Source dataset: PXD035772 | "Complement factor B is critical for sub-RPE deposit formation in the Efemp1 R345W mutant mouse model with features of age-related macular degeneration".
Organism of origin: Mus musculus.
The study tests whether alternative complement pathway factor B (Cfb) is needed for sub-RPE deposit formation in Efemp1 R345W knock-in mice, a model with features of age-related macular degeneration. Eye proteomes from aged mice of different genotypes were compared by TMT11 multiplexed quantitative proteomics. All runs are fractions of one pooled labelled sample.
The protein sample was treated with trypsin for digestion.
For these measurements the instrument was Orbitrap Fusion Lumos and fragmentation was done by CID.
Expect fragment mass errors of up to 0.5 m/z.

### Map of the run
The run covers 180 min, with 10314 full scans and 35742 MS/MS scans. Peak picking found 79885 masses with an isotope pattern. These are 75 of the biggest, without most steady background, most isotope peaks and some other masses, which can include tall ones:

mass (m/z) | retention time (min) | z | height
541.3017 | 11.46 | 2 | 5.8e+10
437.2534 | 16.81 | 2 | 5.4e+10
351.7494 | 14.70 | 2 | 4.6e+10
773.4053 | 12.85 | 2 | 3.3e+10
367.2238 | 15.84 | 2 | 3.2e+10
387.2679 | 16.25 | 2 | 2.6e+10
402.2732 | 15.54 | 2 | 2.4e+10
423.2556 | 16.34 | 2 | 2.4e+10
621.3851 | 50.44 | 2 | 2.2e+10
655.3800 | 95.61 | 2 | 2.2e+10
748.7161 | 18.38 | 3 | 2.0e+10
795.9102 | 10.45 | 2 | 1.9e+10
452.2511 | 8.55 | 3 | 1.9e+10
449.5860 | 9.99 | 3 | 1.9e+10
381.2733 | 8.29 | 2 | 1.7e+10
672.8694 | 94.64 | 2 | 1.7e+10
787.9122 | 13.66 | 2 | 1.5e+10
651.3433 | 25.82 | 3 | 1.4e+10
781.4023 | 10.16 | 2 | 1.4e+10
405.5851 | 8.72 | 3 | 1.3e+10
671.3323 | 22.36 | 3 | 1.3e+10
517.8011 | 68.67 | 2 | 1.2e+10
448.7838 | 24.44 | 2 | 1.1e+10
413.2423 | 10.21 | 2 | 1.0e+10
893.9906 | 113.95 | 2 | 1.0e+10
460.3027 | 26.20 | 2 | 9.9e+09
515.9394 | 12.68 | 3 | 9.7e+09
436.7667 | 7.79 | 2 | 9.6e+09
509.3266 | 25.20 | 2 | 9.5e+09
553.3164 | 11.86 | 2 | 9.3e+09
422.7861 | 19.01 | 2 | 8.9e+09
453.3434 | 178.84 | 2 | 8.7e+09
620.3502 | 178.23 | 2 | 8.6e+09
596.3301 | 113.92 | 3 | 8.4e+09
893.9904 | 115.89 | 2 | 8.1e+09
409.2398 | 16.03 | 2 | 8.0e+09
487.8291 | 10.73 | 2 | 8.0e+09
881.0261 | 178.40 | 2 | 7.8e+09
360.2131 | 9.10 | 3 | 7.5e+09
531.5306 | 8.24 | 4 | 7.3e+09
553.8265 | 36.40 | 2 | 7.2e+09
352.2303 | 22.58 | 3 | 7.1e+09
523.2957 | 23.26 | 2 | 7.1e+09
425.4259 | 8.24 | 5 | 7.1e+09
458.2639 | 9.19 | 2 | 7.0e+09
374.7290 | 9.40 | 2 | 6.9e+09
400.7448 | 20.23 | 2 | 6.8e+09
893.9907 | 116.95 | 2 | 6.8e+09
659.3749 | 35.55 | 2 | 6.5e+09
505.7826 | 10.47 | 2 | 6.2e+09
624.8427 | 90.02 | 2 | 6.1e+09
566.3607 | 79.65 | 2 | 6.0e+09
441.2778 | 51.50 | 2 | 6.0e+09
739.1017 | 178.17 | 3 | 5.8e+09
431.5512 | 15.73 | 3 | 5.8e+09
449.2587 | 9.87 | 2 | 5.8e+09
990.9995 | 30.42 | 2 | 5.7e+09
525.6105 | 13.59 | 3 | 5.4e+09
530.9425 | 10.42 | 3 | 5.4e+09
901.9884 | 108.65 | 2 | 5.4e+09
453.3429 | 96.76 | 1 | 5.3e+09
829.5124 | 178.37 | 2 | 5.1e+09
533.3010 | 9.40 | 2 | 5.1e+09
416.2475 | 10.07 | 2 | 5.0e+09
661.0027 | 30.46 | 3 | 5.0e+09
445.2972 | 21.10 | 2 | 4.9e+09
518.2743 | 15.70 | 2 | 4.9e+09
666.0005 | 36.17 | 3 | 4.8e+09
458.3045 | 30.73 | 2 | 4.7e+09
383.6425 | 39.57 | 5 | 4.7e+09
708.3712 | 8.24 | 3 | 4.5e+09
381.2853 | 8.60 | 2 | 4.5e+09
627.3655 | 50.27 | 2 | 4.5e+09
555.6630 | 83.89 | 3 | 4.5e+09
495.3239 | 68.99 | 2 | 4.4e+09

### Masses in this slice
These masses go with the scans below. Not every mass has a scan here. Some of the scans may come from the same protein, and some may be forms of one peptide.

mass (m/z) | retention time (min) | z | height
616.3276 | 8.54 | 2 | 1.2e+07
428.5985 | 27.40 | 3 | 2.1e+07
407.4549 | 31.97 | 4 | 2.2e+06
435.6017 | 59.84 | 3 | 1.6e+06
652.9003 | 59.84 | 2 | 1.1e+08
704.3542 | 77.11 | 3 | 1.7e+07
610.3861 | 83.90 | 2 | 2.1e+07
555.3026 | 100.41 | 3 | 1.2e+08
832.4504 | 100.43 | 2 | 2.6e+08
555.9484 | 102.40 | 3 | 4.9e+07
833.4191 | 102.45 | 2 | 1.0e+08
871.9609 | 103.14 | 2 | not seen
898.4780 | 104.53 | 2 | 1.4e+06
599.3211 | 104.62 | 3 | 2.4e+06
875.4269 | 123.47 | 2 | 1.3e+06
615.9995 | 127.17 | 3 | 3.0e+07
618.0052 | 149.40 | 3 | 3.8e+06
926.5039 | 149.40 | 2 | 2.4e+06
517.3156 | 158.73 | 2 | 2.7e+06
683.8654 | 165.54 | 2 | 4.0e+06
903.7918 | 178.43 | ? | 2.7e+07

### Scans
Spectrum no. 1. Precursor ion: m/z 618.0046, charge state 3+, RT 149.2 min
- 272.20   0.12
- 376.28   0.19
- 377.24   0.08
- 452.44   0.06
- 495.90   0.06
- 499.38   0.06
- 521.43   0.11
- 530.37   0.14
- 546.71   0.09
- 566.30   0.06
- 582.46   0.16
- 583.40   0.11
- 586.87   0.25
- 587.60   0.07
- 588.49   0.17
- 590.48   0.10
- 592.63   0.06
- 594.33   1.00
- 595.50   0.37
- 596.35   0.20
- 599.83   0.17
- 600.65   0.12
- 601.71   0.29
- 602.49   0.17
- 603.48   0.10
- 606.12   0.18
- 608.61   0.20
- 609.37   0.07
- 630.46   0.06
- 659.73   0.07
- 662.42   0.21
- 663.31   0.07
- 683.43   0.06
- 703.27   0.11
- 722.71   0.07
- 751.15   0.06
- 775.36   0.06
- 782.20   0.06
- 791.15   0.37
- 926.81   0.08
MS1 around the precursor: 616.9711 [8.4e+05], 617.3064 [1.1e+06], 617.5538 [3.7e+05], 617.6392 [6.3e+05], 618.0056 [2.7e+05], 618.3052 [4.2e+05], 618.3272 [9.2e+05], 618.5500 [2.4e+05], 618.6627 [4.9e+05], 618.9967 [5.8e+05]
Fragment annotation:
272.20  y(2) +PR
499.38  y(4) +NL
662.42  y(5) +Y
775.36  y(6) +L
630.46  b(4)
452.44  b(7) 2+ +SGE
495.90  b(8) 2+ +S
791.15  b(13) 2+
530.37  b(9)-H2O 2+
586.87  b(10)-H2O 2+
663.31  y(5) isotope
Interpretation: (tmt)-LTSVSGESSLYNLPR (highly likely)

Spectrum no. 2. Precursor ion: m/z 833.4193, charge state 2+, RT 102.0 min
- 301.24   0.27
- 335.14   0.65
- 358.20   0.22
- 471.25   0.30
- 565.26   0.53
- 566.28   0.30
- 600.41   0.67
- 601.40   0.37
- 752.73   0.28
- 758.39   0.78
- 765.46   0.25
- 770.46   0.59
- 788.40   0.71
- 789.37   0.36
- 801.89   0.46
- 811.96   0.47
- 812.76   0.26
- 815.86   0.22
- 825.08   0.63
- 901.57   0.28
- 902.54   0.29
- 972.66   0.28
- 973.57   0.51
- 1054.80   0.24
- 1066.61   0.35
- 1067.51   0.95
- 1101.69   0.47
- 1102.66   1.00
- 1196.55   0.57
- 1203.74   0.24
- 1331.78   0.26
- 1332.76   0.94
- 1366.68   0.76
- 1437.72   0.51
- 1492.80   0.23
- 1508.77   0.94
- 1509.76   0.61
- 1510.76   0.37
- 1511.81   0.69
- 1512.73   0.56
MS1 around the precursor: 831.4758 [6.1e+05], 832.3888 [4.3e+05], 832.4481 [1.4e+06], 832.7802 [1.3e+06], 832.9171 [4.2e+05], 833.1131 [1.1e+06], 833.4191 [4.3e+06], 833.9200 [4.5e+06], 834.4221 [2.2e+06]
Fragment annotation:
335.14  y(2) +C(cam)R
565.26  y(4) +TE
765.46  y(6) +AE
1066.61  y(9) +STL
301.24  b(1) +(tmt)-A
358.20  b(2) +G
471.25  b(3) +L
600.41  b(4) +E
788.40  b(6) +ST
901.57  b(7) +L
972.66  b(8) +A
1101.69  b(9) +E
1331.78  b(11) +TE
770.46  b(6)-H2O
789.37  b(6) isotope
Interpretation: (tmt)-AGLESTLAETEC(cam)R (almost certain)

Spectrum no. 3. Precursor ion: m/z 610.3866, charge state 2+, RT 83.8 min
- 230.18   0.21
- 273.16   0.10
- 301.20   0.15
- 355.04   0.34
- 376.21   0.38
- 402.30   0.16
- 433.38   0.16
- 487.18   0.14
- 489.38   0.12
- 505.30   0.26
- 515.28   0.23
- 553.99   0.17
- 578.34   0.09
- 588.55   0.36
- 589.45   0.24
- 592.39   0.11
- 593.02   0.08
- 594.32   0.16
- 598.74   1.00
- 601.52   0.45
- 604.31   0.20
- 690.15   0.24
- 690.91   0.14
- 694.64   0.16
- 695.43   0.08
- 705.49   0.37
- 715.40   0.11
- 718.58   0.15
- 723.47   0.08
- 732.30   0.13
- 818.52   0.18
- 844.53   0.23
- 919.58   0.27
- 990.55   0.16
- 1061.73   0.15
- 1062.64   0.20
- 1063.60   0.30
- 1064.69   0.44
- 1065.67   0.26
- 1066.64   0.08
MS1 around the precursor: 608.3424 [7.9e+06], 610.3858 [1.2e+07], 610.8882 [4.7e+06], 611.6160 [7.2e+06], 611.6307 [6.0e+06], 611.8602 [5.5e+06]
Fragment annotation:
376.21  y(1) +K(tmt)
505.30  y(2) +E
604.31  y(3) +V
705.49  y(4) +T
818.52  y(5) +L
919.58  y(6) +T
301.20  b(1) +(tmt)-A
402.30  b(2) +T
515.28  b(3) +L
715.40  b(5) +TV
844.53  b(6) +E
273.16  a(1)
601.52  parent-H2O 2+
Interpretation: (tmt)-ATLTVEK(tmt) (almost certain)

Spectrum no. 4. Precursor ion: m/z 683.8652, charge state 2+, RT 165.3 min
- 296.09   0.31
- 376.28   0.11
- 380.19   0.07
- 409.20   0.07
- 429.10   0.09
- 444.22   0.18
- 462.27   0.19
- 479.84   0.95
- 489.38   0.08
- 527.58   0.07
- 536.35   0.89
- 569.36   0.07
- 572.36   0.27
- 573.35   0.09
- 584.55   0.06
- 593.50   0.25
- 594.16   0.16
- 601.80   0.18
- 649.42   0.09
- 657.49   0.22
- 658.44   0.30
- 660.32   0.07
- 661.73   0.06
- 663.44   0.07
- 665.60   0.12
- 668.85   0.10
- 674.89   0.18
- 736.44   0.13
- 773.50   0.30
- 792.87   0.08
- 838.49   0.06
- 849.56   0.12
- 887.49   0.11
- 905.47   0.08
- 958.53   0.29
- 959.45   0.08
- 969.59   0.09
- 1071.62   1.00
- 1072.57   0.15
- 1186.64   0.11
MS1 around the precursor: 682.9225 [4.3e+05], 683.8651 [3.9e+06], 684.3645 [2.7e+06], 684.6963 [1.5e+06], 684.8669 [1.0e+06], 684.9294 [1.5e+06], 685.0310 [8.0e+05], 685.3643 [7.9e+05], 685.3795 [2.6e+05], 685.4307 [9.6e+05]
Fragment annotation:
296.09  y(2) +NY
409.20  y(3) +I
594.16  y(5) +NA
905.47  y(8) +PTI
462.27  b(2) +(tmt)-TM
660.32  b(4) +PT
773.50  b(5) +I
887.49  b(6) +N
958.53  b(7) +A
1071.62  b(8) +I
444.22  b(2)-H2O
674.89  parent-H2O 2+
959.45  b(7) isotope
1072.57  b(8) isotope
Interpretation: (tmt)-TMPTINAINY (almost certain)

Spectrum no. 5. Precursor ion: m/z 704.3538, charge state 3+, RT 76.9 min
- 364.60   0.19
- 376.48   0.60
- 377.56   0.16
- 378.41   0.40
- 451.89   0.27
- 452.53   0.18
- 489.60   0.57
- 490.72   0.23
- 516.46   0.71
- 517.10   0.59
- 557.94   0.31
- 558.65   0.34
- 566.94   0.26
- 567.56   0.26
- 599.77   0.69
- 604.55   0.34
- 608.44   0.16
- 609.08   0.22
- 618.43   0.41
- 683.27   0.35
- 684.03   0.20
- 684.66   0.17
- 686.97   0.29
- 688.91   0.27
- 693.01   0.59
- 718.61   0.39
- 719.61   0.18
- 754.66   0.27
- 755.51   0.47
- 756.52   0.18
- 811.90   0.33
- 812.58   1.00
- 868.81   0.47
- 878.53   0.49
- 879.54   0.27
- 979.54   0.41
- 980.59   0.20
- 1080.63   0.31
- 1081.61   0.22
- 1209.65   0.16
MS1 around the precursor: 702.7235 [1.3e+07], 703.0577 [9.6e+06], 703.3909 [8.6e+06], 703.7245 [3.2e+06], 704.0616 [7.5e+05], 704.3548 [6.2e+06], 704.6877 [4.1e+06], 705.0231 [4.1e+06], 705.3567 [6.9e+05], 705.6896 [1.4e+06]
Fragment annotation:
376.48  y(1) +K(tmt)
489.60  y(2) +I
604.55  y(3) +D
718.61  y(4) +N
878.53  y(5) +C(cam)
979.54  y(6) +T
1080.63  y(7) +T
1209.65  y(8) +E
618.43  b(4)
755.51  b(5) +H
378.41  b(5) 2+
451.89  b(6) 2+ +F
516.46  b(7) 2+ +E
566.94  b(8) 2+ +T
754.66  b(11) 2+ +TC(cam)N
811.90  b(12) 2+ +D
868.81  b(13) 2+ +I
608.44  b(9)-H2O 2+
377.56  y(1) isotope
490.72  y(2) isotope
719.61  y(4) isotope
756.52  b(5) isotope
879.54  y(5) isotope
980.59  y(6) isotope
1081.61  y(7) isotope
Interpretation: (tmt)-DATTHFETTC(cam)NDIK(tmt) (almost certain)

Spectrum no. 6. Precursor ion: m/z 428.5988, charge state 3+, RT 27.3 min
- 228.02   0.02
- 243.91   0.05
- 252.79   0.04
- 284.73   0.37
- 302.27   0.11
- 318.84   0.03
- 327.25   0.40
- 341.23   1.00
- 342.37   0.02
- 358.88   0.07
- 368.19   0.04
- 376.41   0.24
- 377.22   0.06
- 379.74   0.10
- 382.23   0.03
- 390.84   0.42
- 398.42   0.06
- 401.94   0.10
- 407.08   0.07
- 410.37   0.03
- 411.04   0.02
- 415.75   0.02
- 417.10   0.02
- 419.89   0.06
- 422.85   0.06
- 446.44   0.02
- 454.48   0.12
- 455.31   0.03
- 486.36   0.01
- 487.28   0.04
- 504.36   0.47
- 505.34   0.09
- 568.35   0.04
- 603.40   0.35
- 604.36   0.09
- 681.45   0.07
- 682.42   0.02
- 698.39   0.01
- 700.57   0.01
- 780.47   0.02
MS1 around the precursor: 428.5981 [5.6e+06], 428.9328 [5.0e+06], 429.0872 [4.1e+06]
Fragment annotation:
376.41  y(1) +K(tmt)
504.36  y(2) +Q
252.79  y(2) 2+
603.40  y(3) +V
302.27  y(3) 2+
358.88  y(4) 2+ +I
415.75  y(5) 2+ +N
568.35  b(3) +(tmt)-SHN
284.73  b(3) 2+
681.45  b(4) +I
341.23  b(4) 2+
780.47  b(5) +V
390.84  b(5) 2+
486.36  y(2)-H2O
454.48  b(2) or b(6) 2+
377.22  y(1) isotope
505.34  y(2) isotope
604.36  y(3) isotope
682.42  b(4) isotope
Interpretation: (tmt)-SHNIVQK(tmt) (almost certain)

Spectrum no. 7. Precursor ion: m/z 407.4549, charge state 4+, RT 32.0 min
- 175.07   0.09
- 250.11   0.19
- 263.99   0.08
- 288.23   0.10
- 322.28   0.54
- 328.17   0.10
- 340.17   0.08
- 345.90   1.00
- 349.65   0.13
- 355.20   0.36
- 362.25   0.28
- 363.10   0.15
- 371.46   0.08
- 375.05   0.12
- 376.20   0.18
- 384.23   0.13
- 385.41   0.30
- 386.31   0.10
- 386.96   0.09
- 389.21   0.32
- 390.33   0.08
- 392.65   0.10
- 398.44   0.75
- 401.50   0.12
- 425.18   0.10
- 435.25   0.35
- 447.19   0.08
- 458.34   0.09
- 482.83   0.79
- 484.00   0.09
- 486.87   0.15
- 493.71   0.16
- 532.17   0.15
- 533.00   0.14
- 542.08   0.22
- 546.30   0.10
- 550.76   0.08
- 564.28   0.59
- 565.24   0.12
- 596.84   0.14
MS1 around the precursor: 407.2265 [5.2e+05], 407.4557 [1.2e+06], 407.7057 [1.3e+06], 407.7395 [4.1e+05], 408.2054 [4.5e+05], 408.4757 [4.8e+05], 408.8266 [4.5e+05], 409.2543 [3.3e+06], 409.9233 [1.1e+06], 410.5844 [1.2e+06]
Fragment annotation:
175.07  y(1) +R
288.23  y(2) +I
435.25  y(3) +F
564.28  y(4) +E
458.34  y(7) 2+ +HDV
486.87  y(8) 2+ +G
550.76  y(9) 2+ +Q
328.17  b(3) 2+ +(tmt)-C(cam)HQ
425.18  b(5) 2+ +GH
482.83  b(6) 2+ +D
322.28  b(6) 3+
532.17  b(7) 2+ +V
355.20  b(7) 3+
596.84  b(8) 2+ +E
398.44  b(8) 3+
447.19  b(9) 3+ +F
546.30  y(4)-H2O
362.25  a(1)
565.24  y(4) isotope
Interpretation: (tmt)-C(cam)HQGHDVEFIR (almost certain)

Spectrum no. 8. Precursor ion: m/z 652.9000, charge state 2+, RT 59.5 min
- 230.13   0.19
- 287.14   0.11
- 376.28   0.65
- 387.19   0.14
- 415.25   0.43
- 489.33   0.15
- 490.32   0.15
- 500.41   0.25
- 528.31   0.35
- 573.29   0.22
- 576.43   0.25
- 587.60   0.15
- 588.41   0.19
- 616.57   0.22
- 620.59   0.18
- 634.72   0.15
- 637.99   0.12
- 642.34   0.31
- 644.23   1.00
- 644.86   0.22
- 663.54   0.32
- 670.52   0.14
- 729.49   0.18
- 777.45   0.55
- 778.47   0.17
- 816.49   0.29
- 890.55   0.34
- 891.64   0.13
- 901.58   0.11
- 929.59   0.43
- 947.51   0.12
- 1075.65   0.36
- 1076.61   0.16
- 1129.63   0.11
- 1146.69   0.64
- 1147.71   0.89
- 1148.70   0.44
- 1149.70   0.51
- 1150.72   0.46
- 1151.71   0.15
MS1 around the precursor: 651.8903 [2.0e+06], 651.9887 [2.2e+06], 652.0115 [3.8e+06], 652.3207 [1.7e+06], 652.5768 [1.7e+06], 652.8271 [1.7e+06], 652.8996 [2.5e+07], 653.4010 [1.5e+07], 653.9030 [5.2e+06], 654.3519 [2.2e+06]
Fragment annotation:
376.28  y(1) +K(tmt)
489.33  y(2) +I
576.43  y(3) +S
663.54  y(4) +S
777.45  y(5) +N
890.55  y(6) +I
287.14  b(1) +(tmt)-G
415.25  b(2) +Q
528.31  b(3) +I
642.34  b(4) +N
729.49  b(5) +S
816.49  b(6) +S
929.59  b(7) +I
387.19  a(2)
500.41  a(3)
644.23  parent-H2O 2+
644.86  parent-NH3 2+
778.47  y(5) isotope
891.64  y(6) isotope
Interpretation: (tmt)-GQINSSIK(tmt) (almost certain)

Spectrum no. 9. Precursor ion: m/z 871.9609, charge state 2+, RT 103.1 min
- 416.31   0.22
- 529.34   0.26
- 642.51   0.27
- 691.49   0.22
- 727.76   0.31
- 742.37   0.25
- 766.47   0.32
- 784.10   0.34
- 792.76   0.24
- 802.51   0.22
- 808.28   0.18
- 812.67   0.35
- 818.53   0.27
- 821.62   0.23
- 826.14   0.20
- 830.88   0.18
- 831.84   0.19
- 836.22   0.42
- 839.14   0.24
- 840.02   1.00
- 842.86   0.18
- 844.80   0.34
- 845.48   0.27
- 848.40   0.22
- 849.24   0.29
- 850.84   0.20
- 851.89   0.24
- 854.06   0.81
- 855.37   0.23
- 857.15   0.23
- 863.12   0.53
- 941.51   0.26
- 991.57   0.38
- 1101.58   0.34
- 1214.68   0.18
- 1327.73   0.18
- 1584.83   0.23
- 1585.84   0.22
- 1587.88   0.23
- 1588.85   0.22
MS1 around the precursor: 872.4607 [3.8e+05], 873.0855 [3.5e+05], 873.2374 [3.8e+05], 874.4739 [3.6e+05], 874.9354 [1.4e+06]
Fragment annotation:
691.49  y(4)
941.51  y(6) +SY
1101.58  y(7) +C(cam)
1214.68  y(8) +L
1327.73  y(9) +L
416.31  b(2) +(tmt)-GE
529.34  b(3) +L
642.51  b(4) +L
802.51  b(5) +C(cam)
863.12  parent-H2O 2+
Interpretation: (tmt)-GELLC(cam)SYSNNK(tmt) (almost certain)

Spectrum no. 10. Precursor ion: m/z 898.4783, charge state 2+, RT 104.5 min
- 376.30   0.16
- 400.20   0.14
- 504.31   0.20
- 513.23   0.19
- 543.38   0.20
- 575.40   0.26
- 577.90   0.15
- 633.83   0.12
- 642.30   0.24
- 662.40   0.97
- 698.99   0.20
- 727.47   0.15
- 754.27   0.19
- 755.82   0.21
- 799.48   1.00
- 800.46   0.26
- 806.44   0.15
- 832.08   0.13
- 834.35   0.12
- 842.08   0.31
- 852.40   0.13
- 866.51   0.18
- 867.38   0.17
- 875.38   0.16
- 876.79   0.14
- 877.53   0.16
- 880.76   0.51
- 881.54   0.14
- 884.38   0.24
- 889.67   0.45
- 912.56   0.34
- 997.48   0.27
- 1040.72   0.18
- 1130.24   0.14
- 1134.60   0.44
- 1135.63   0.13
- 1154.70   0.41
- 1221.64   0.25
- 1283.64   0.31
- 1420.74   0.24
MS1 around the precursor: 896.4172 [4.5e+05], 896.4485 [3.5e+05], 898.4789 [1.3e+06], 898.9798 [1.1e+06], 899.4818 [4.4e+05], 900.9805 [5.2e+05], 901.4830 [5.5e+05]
Fragment annotation:
376.30  y(1) +K(tmt)
504.31  y(2) +Q
575.40  y(3) +A
662.40  y(4) +S
799.48  y(5) +H
912.56  y(6) +L
1040.72  y(7) +Q
1154.70  y(8) +N
577.90  y(8) 2+
1283.64  y(9) +E
698.99  y(10) 2+ +L
806.44  y(12) 2+ +TN
842.08  y(13) 2+ +A
400.20  b(4)
513.23  b(5) +L
642.30  b(6) +E
884.38  b(8) +NQ
997.48  b(9) +L
1134.60  b(10) +H
1221.64  b(11) +S
1420.74  b(13) +AQ
866.51  b(8)-H2O
889.67  parent-H2O 2+
800.46  y(5) isotope
1135.63  b(10) isotope
Interpretation: (ac)-AATNLENQLHSAQK(tmt) (almost certain)

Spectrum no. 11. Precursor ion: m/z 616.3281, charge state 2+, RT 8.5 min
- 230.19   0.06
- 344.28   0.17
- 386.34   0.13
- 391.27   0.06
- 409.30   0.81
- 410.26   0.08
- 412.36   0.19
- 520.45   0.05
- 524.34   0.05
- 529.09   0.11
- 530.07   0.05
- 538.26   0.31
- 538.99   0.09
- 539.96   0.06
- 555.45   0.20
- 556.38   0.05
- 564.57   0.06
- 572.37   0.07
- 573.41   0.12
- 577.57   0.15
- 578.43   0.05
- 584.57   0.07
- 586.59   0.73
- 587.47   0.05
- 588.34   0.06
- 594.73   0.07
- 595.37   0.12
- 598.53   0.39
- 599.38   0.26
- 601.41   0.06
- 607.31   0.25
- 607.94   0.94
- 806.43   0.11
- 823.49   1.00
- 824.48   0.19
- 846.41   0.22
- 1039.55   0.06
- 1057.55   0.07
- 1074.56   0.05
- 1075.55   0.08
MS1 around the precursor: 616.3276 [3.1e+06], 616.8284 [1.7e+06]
Fragment annotation:
409.30  y(3) +FSR
524.34  y(4) +D
846.41  y(7) +GHQ
386.34  b(1) +(tmt)-R
823.49  b(5)
412.36  b(5) 2+
1057.55  b(7) +FS
391.27  y(3)-H2O
806.43  b(5)-NH3
1039.55  b(7)-H2O
607.31  parent-H2O 2+
410.26  y(3) isotope
824.48  b(5) isotope
Interpretation: (tmt)-RGHQDFSR (almost certain)

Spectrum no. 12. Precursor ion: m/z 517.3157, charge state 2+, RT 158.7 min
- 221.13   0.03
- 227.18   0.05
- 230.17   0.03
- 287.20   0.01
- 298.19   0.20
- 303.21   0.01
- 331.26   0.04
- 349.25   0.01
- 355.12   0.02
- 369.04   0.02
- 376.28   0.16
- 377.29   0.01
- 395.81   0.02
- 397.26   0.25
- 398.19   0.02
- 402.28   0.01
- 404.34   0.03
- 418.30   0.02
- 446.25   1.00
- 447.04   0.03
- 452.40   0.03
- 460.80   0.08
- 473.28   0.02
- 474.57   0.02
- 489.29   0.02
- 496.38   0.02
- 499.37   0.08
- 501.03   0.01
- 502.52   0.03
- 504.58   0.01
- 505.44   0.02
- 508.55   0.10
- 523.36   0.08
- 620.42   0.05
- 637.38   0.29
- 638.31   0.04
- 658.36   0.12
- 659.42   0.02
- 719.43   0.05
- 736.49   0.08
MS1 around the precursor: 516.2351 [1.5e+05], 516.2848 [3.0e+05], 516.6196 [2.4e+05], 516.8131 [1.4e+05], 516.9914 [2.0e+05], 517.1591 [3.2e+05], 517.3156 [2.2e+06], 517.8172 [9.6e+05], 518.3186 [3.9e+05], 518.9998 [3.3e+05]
Fragment annotation:
376.28  y(1) +K(tmt)
523.36  y(2) +F
637.38  y(3) +N
736.49  y(4) +V
404.34  y(5) 2+ +A
460.80  y(6) 2+ +L
227.18  b(2) +(ac)-AL
298.19  b(3) +A
397.26  b(4) +V
658.36  b(6) +NF
505.44  y(2)-H2O
620.42  y(3)-NH3
719.43  y(4)-NH3
508.55  parent-H2O 2+
377.29  y(1) isotope
398.19  b(4) isotope
638.31  y(3) isotope
659.42  b(6) isotope
Interpretation: (ac)-ALAVNFK(tmt) (almost certain)

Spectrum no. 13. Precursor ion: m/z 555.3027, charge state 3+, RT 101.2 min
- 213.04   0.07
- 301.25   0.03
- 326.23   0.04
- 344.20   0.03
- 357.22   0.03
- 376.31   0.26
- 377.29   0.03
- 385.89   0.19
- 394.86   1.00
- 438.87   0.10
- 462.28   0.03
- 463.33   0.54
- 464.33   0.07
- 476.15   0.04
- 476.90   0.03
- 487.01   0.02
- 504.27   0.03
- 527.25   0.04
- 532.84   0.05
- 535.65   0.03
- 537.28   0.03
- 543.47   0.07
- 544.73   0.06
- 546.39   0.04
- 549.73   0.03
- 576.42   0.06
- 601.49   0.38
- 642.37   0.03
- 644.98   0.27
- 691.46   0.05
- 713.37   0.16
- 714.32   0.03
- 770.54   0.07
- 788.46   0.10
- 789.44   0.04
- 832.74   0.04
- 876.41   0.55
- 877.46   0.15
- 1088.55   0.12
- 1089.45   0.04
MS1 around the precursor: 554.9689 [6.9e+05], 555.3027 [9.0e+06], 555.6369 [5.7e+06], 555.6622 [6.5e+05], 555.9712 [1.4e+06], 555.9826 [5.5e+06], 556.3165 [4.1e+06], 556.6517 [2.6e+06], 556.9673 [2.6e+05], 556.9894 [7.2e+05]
Fragment annotation:
376.31  y(1) +K(tmt)
463.33  y(2) +S
576.42  y(3) +L
691.46  y(4) +D
788.46  y(5) +P
394.86  y(5) 2+
713.37  b(4)
876.41  b(5) +Y
438.87  b(5) 2+
1088.55  b(7) +PD
544.73  b(7) 2+
601.49  b(8) 2+ +L
644.98  b(9) 2+ +S
385.89  y(5)-H2O 2+
377.29  y(1) isotope
464.33  y(2) isotope
714.32  b(4) isotope
789.44  y(5) isotope
877.46  b(5) isotope
1089.45  b(7) isotope
Interpretation: (tmt)-PQEEYPDLSK(tmt) (almost certain)

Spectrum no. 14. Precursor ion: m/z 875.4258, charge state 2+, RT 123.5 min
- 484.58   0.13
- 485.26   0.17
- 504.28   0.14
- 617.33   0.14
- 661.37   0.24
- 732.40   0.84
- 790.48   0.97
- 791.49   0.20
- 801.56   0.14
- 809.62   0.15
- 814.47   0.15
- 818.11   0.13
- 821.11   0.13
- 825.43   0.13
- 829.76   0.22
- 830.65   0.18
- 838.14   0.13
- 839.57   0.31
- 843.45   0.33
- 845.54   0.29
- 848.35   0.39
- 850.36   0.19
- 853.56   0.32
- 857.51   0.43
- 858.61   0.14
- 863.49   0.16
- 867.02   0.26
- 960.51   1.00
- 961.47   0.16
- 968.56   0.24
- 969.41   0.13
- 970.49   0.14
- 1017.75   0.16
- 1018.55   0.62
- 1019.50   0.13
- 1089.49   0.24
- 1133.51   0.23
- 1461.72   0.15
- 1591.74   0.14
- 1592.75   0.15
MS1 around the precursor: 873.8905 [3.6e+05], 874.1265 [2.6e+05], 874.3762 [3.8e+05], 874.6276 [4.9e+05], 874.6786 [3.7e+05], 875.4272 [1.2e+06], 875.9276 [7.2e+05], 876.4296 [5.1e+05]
Fragment annotation:
661.37  y(5)
790.48  y(6) +E
1018.55  y(8) +ID
1133.51  y(9) +D
504.28  b(2) +(tmt)-NC(cam)
617.33  b(3) +I
732.40  b(4) +D
845.54  b(5) +I
960.51  b(6) +D
1089.49  b(7) +E
1461.72  b(10) +C(cam)LV
791.49  y(6) isotope
961.47  b(6) isotope
1019.50  y(8) isotope
Interpretation: (tmt)-NC(cam)IDIDEC(cam)LVNR (almost certain)

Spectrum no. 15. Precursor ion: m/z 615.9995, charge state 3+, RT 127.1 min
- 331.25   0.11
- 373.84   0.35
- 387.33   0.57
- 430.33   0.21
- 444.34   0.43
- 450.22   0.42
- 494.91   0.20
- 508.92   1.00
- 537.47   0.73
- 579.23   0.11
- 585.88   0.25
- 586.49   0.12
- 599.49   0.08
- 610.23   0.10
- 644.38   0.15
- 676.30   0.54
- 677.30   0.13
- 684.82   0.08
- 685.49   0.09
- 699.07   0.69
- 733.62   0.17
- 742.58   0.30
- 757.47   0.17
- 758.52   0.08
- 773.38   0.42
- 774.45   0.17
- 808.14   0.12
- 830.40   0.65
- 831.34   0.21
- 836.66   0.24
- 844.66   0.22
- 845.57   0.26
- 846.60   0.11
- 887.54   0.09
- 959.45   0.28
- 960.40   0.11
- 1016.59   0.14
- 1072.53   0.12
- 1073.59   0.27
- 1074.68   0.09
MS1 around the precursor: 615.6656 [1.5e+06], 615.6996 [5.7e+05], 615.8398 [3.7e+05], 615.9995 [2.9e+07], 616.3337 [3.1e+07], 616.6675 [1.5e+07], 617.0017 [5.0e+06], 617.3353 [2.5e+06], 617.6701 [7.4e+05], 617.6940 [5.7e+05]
Fragment annotation:
450.22  y(4)
579.23  y(5) +E
676.30  y(6) +P
773.38  y(7) +P
387.33  y(7) 2+
830.40  y(8) +G
959.45  y(9) +E
1072.53  y(10) +L
331.25  b(3) 2+ +(tmt)-RFQ
887.54  b(5) +IL
444.34  b(5) 2+
1016.59  b(6) +E
508.92  b(6) 2+
1073.59  b(7) +G
537.47  b(7) 2+
585.88  b(8) 2+ +P
699.07  b(10) 2+ +PE
742.58  b(11) 2+ +S
808.14  b(12) 2+ +M
836.66  b(13) 2+ +G
644.38  b(3)-NH3
757.47  b(4)-NH3
733.62  b(11)-H2O 2+
610.23  parent-H2O 3+
677.30  y(6) isotope
758.52  b(4)-NH3 isotope
831.34  y(8) isotope
960.40  y(9) isotope
1074.68  b(7) isotope
Interpretation: (tmt)-RFQILEGPPESMGR (almost certain)

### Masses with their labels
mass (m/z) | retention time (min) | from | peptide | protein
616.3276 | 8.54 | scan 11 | (tmt)-RGHQDFSR | Ckap4
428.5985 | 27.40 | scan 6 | (tmt)-SHNIVQK(tmt) | Itpr1
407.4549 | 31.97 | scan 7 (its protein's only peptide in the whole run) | (tmt)-C(cam)HQGHDVEFIR | Fbxo11 (rests on one peptide)
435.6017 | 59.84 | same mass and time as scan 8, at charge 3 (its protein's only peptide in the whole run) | (tmt)-GQINSSIK(tmt) | Serpinb5 (rests on one peptide)
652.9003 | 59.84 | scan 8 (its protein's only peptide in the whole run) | (tmt)-GQINSSIK(tmt) | Serpinb5 (rests on one peptide)
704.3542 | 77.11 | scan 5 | (tmt)-DATTHFETTC(cam)NDIK(tmt) | Gdi1
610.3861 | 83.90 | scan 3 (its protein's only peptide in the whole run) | (tmt)-ATLTVEK(tmt) | Igh (rests on one peptide)
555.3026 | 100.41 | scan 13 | (tmt)-PQEEYPDLSK(tmt) | Ckm
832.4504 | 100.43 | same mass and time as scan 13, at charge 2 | (tmt)-PQEEYPDLSK(tmt) | Ckm
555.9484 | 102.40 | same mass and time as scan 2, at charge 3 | (tmt)-AGLESTLAETEC(cam)R | Krt13 (or a close relative)
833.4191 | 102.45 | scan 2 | (tmt)-AGLESTLAETEC(cam)R | Krt13 (or a close relative)
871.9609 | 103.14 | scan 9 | (tmt)-GELLC(cam)SYSNNK(tmt) | Capn7
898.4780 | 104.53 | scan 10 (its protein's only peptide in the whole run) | (ac)-AATNLENQLHSAQK(tmt) | Ccdc92 (rests on one peptide)
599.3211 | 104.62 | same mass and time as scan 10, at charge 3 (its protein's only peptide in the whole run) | (ac)-AATNLENQLHSAQK(tmt) | Ccdc92 (rests on one peptide)
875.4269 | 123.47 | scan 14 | (tmt)-NC(cam)IDIDEC(cam)LVNR | Fbn2
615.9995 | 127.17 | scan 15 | (tmt)-RFQILEGPPESMGR | Gdi1
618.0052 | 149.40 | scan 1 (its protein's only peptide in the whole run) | (tmt)-LTSVSGESSLYNLPR | Gab1 (rests on one peptide)
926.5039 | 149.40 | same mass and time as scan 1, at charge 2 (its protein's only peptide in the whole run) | (tmt)-LTSVSGESSLYNLPR | Gab1 (rests on one peptide)
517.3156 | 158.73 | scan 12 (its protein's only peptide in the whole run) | (ac)-ALAVNFK(tmt) | Nxt2 (rests on one peptide)
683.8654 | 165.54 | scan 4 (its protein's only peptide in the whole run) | (tmt)-TMPTINAINY | Rgr (rests on one peptide)
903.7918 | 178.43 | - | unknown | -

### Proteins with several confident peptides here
- Scans 5 and 15: 2 peptides of Rab GDP dissociation inhibitor alpha (Gdi1, P50396). These scans cover residues 55-68 and 405-418 of its 447 residues.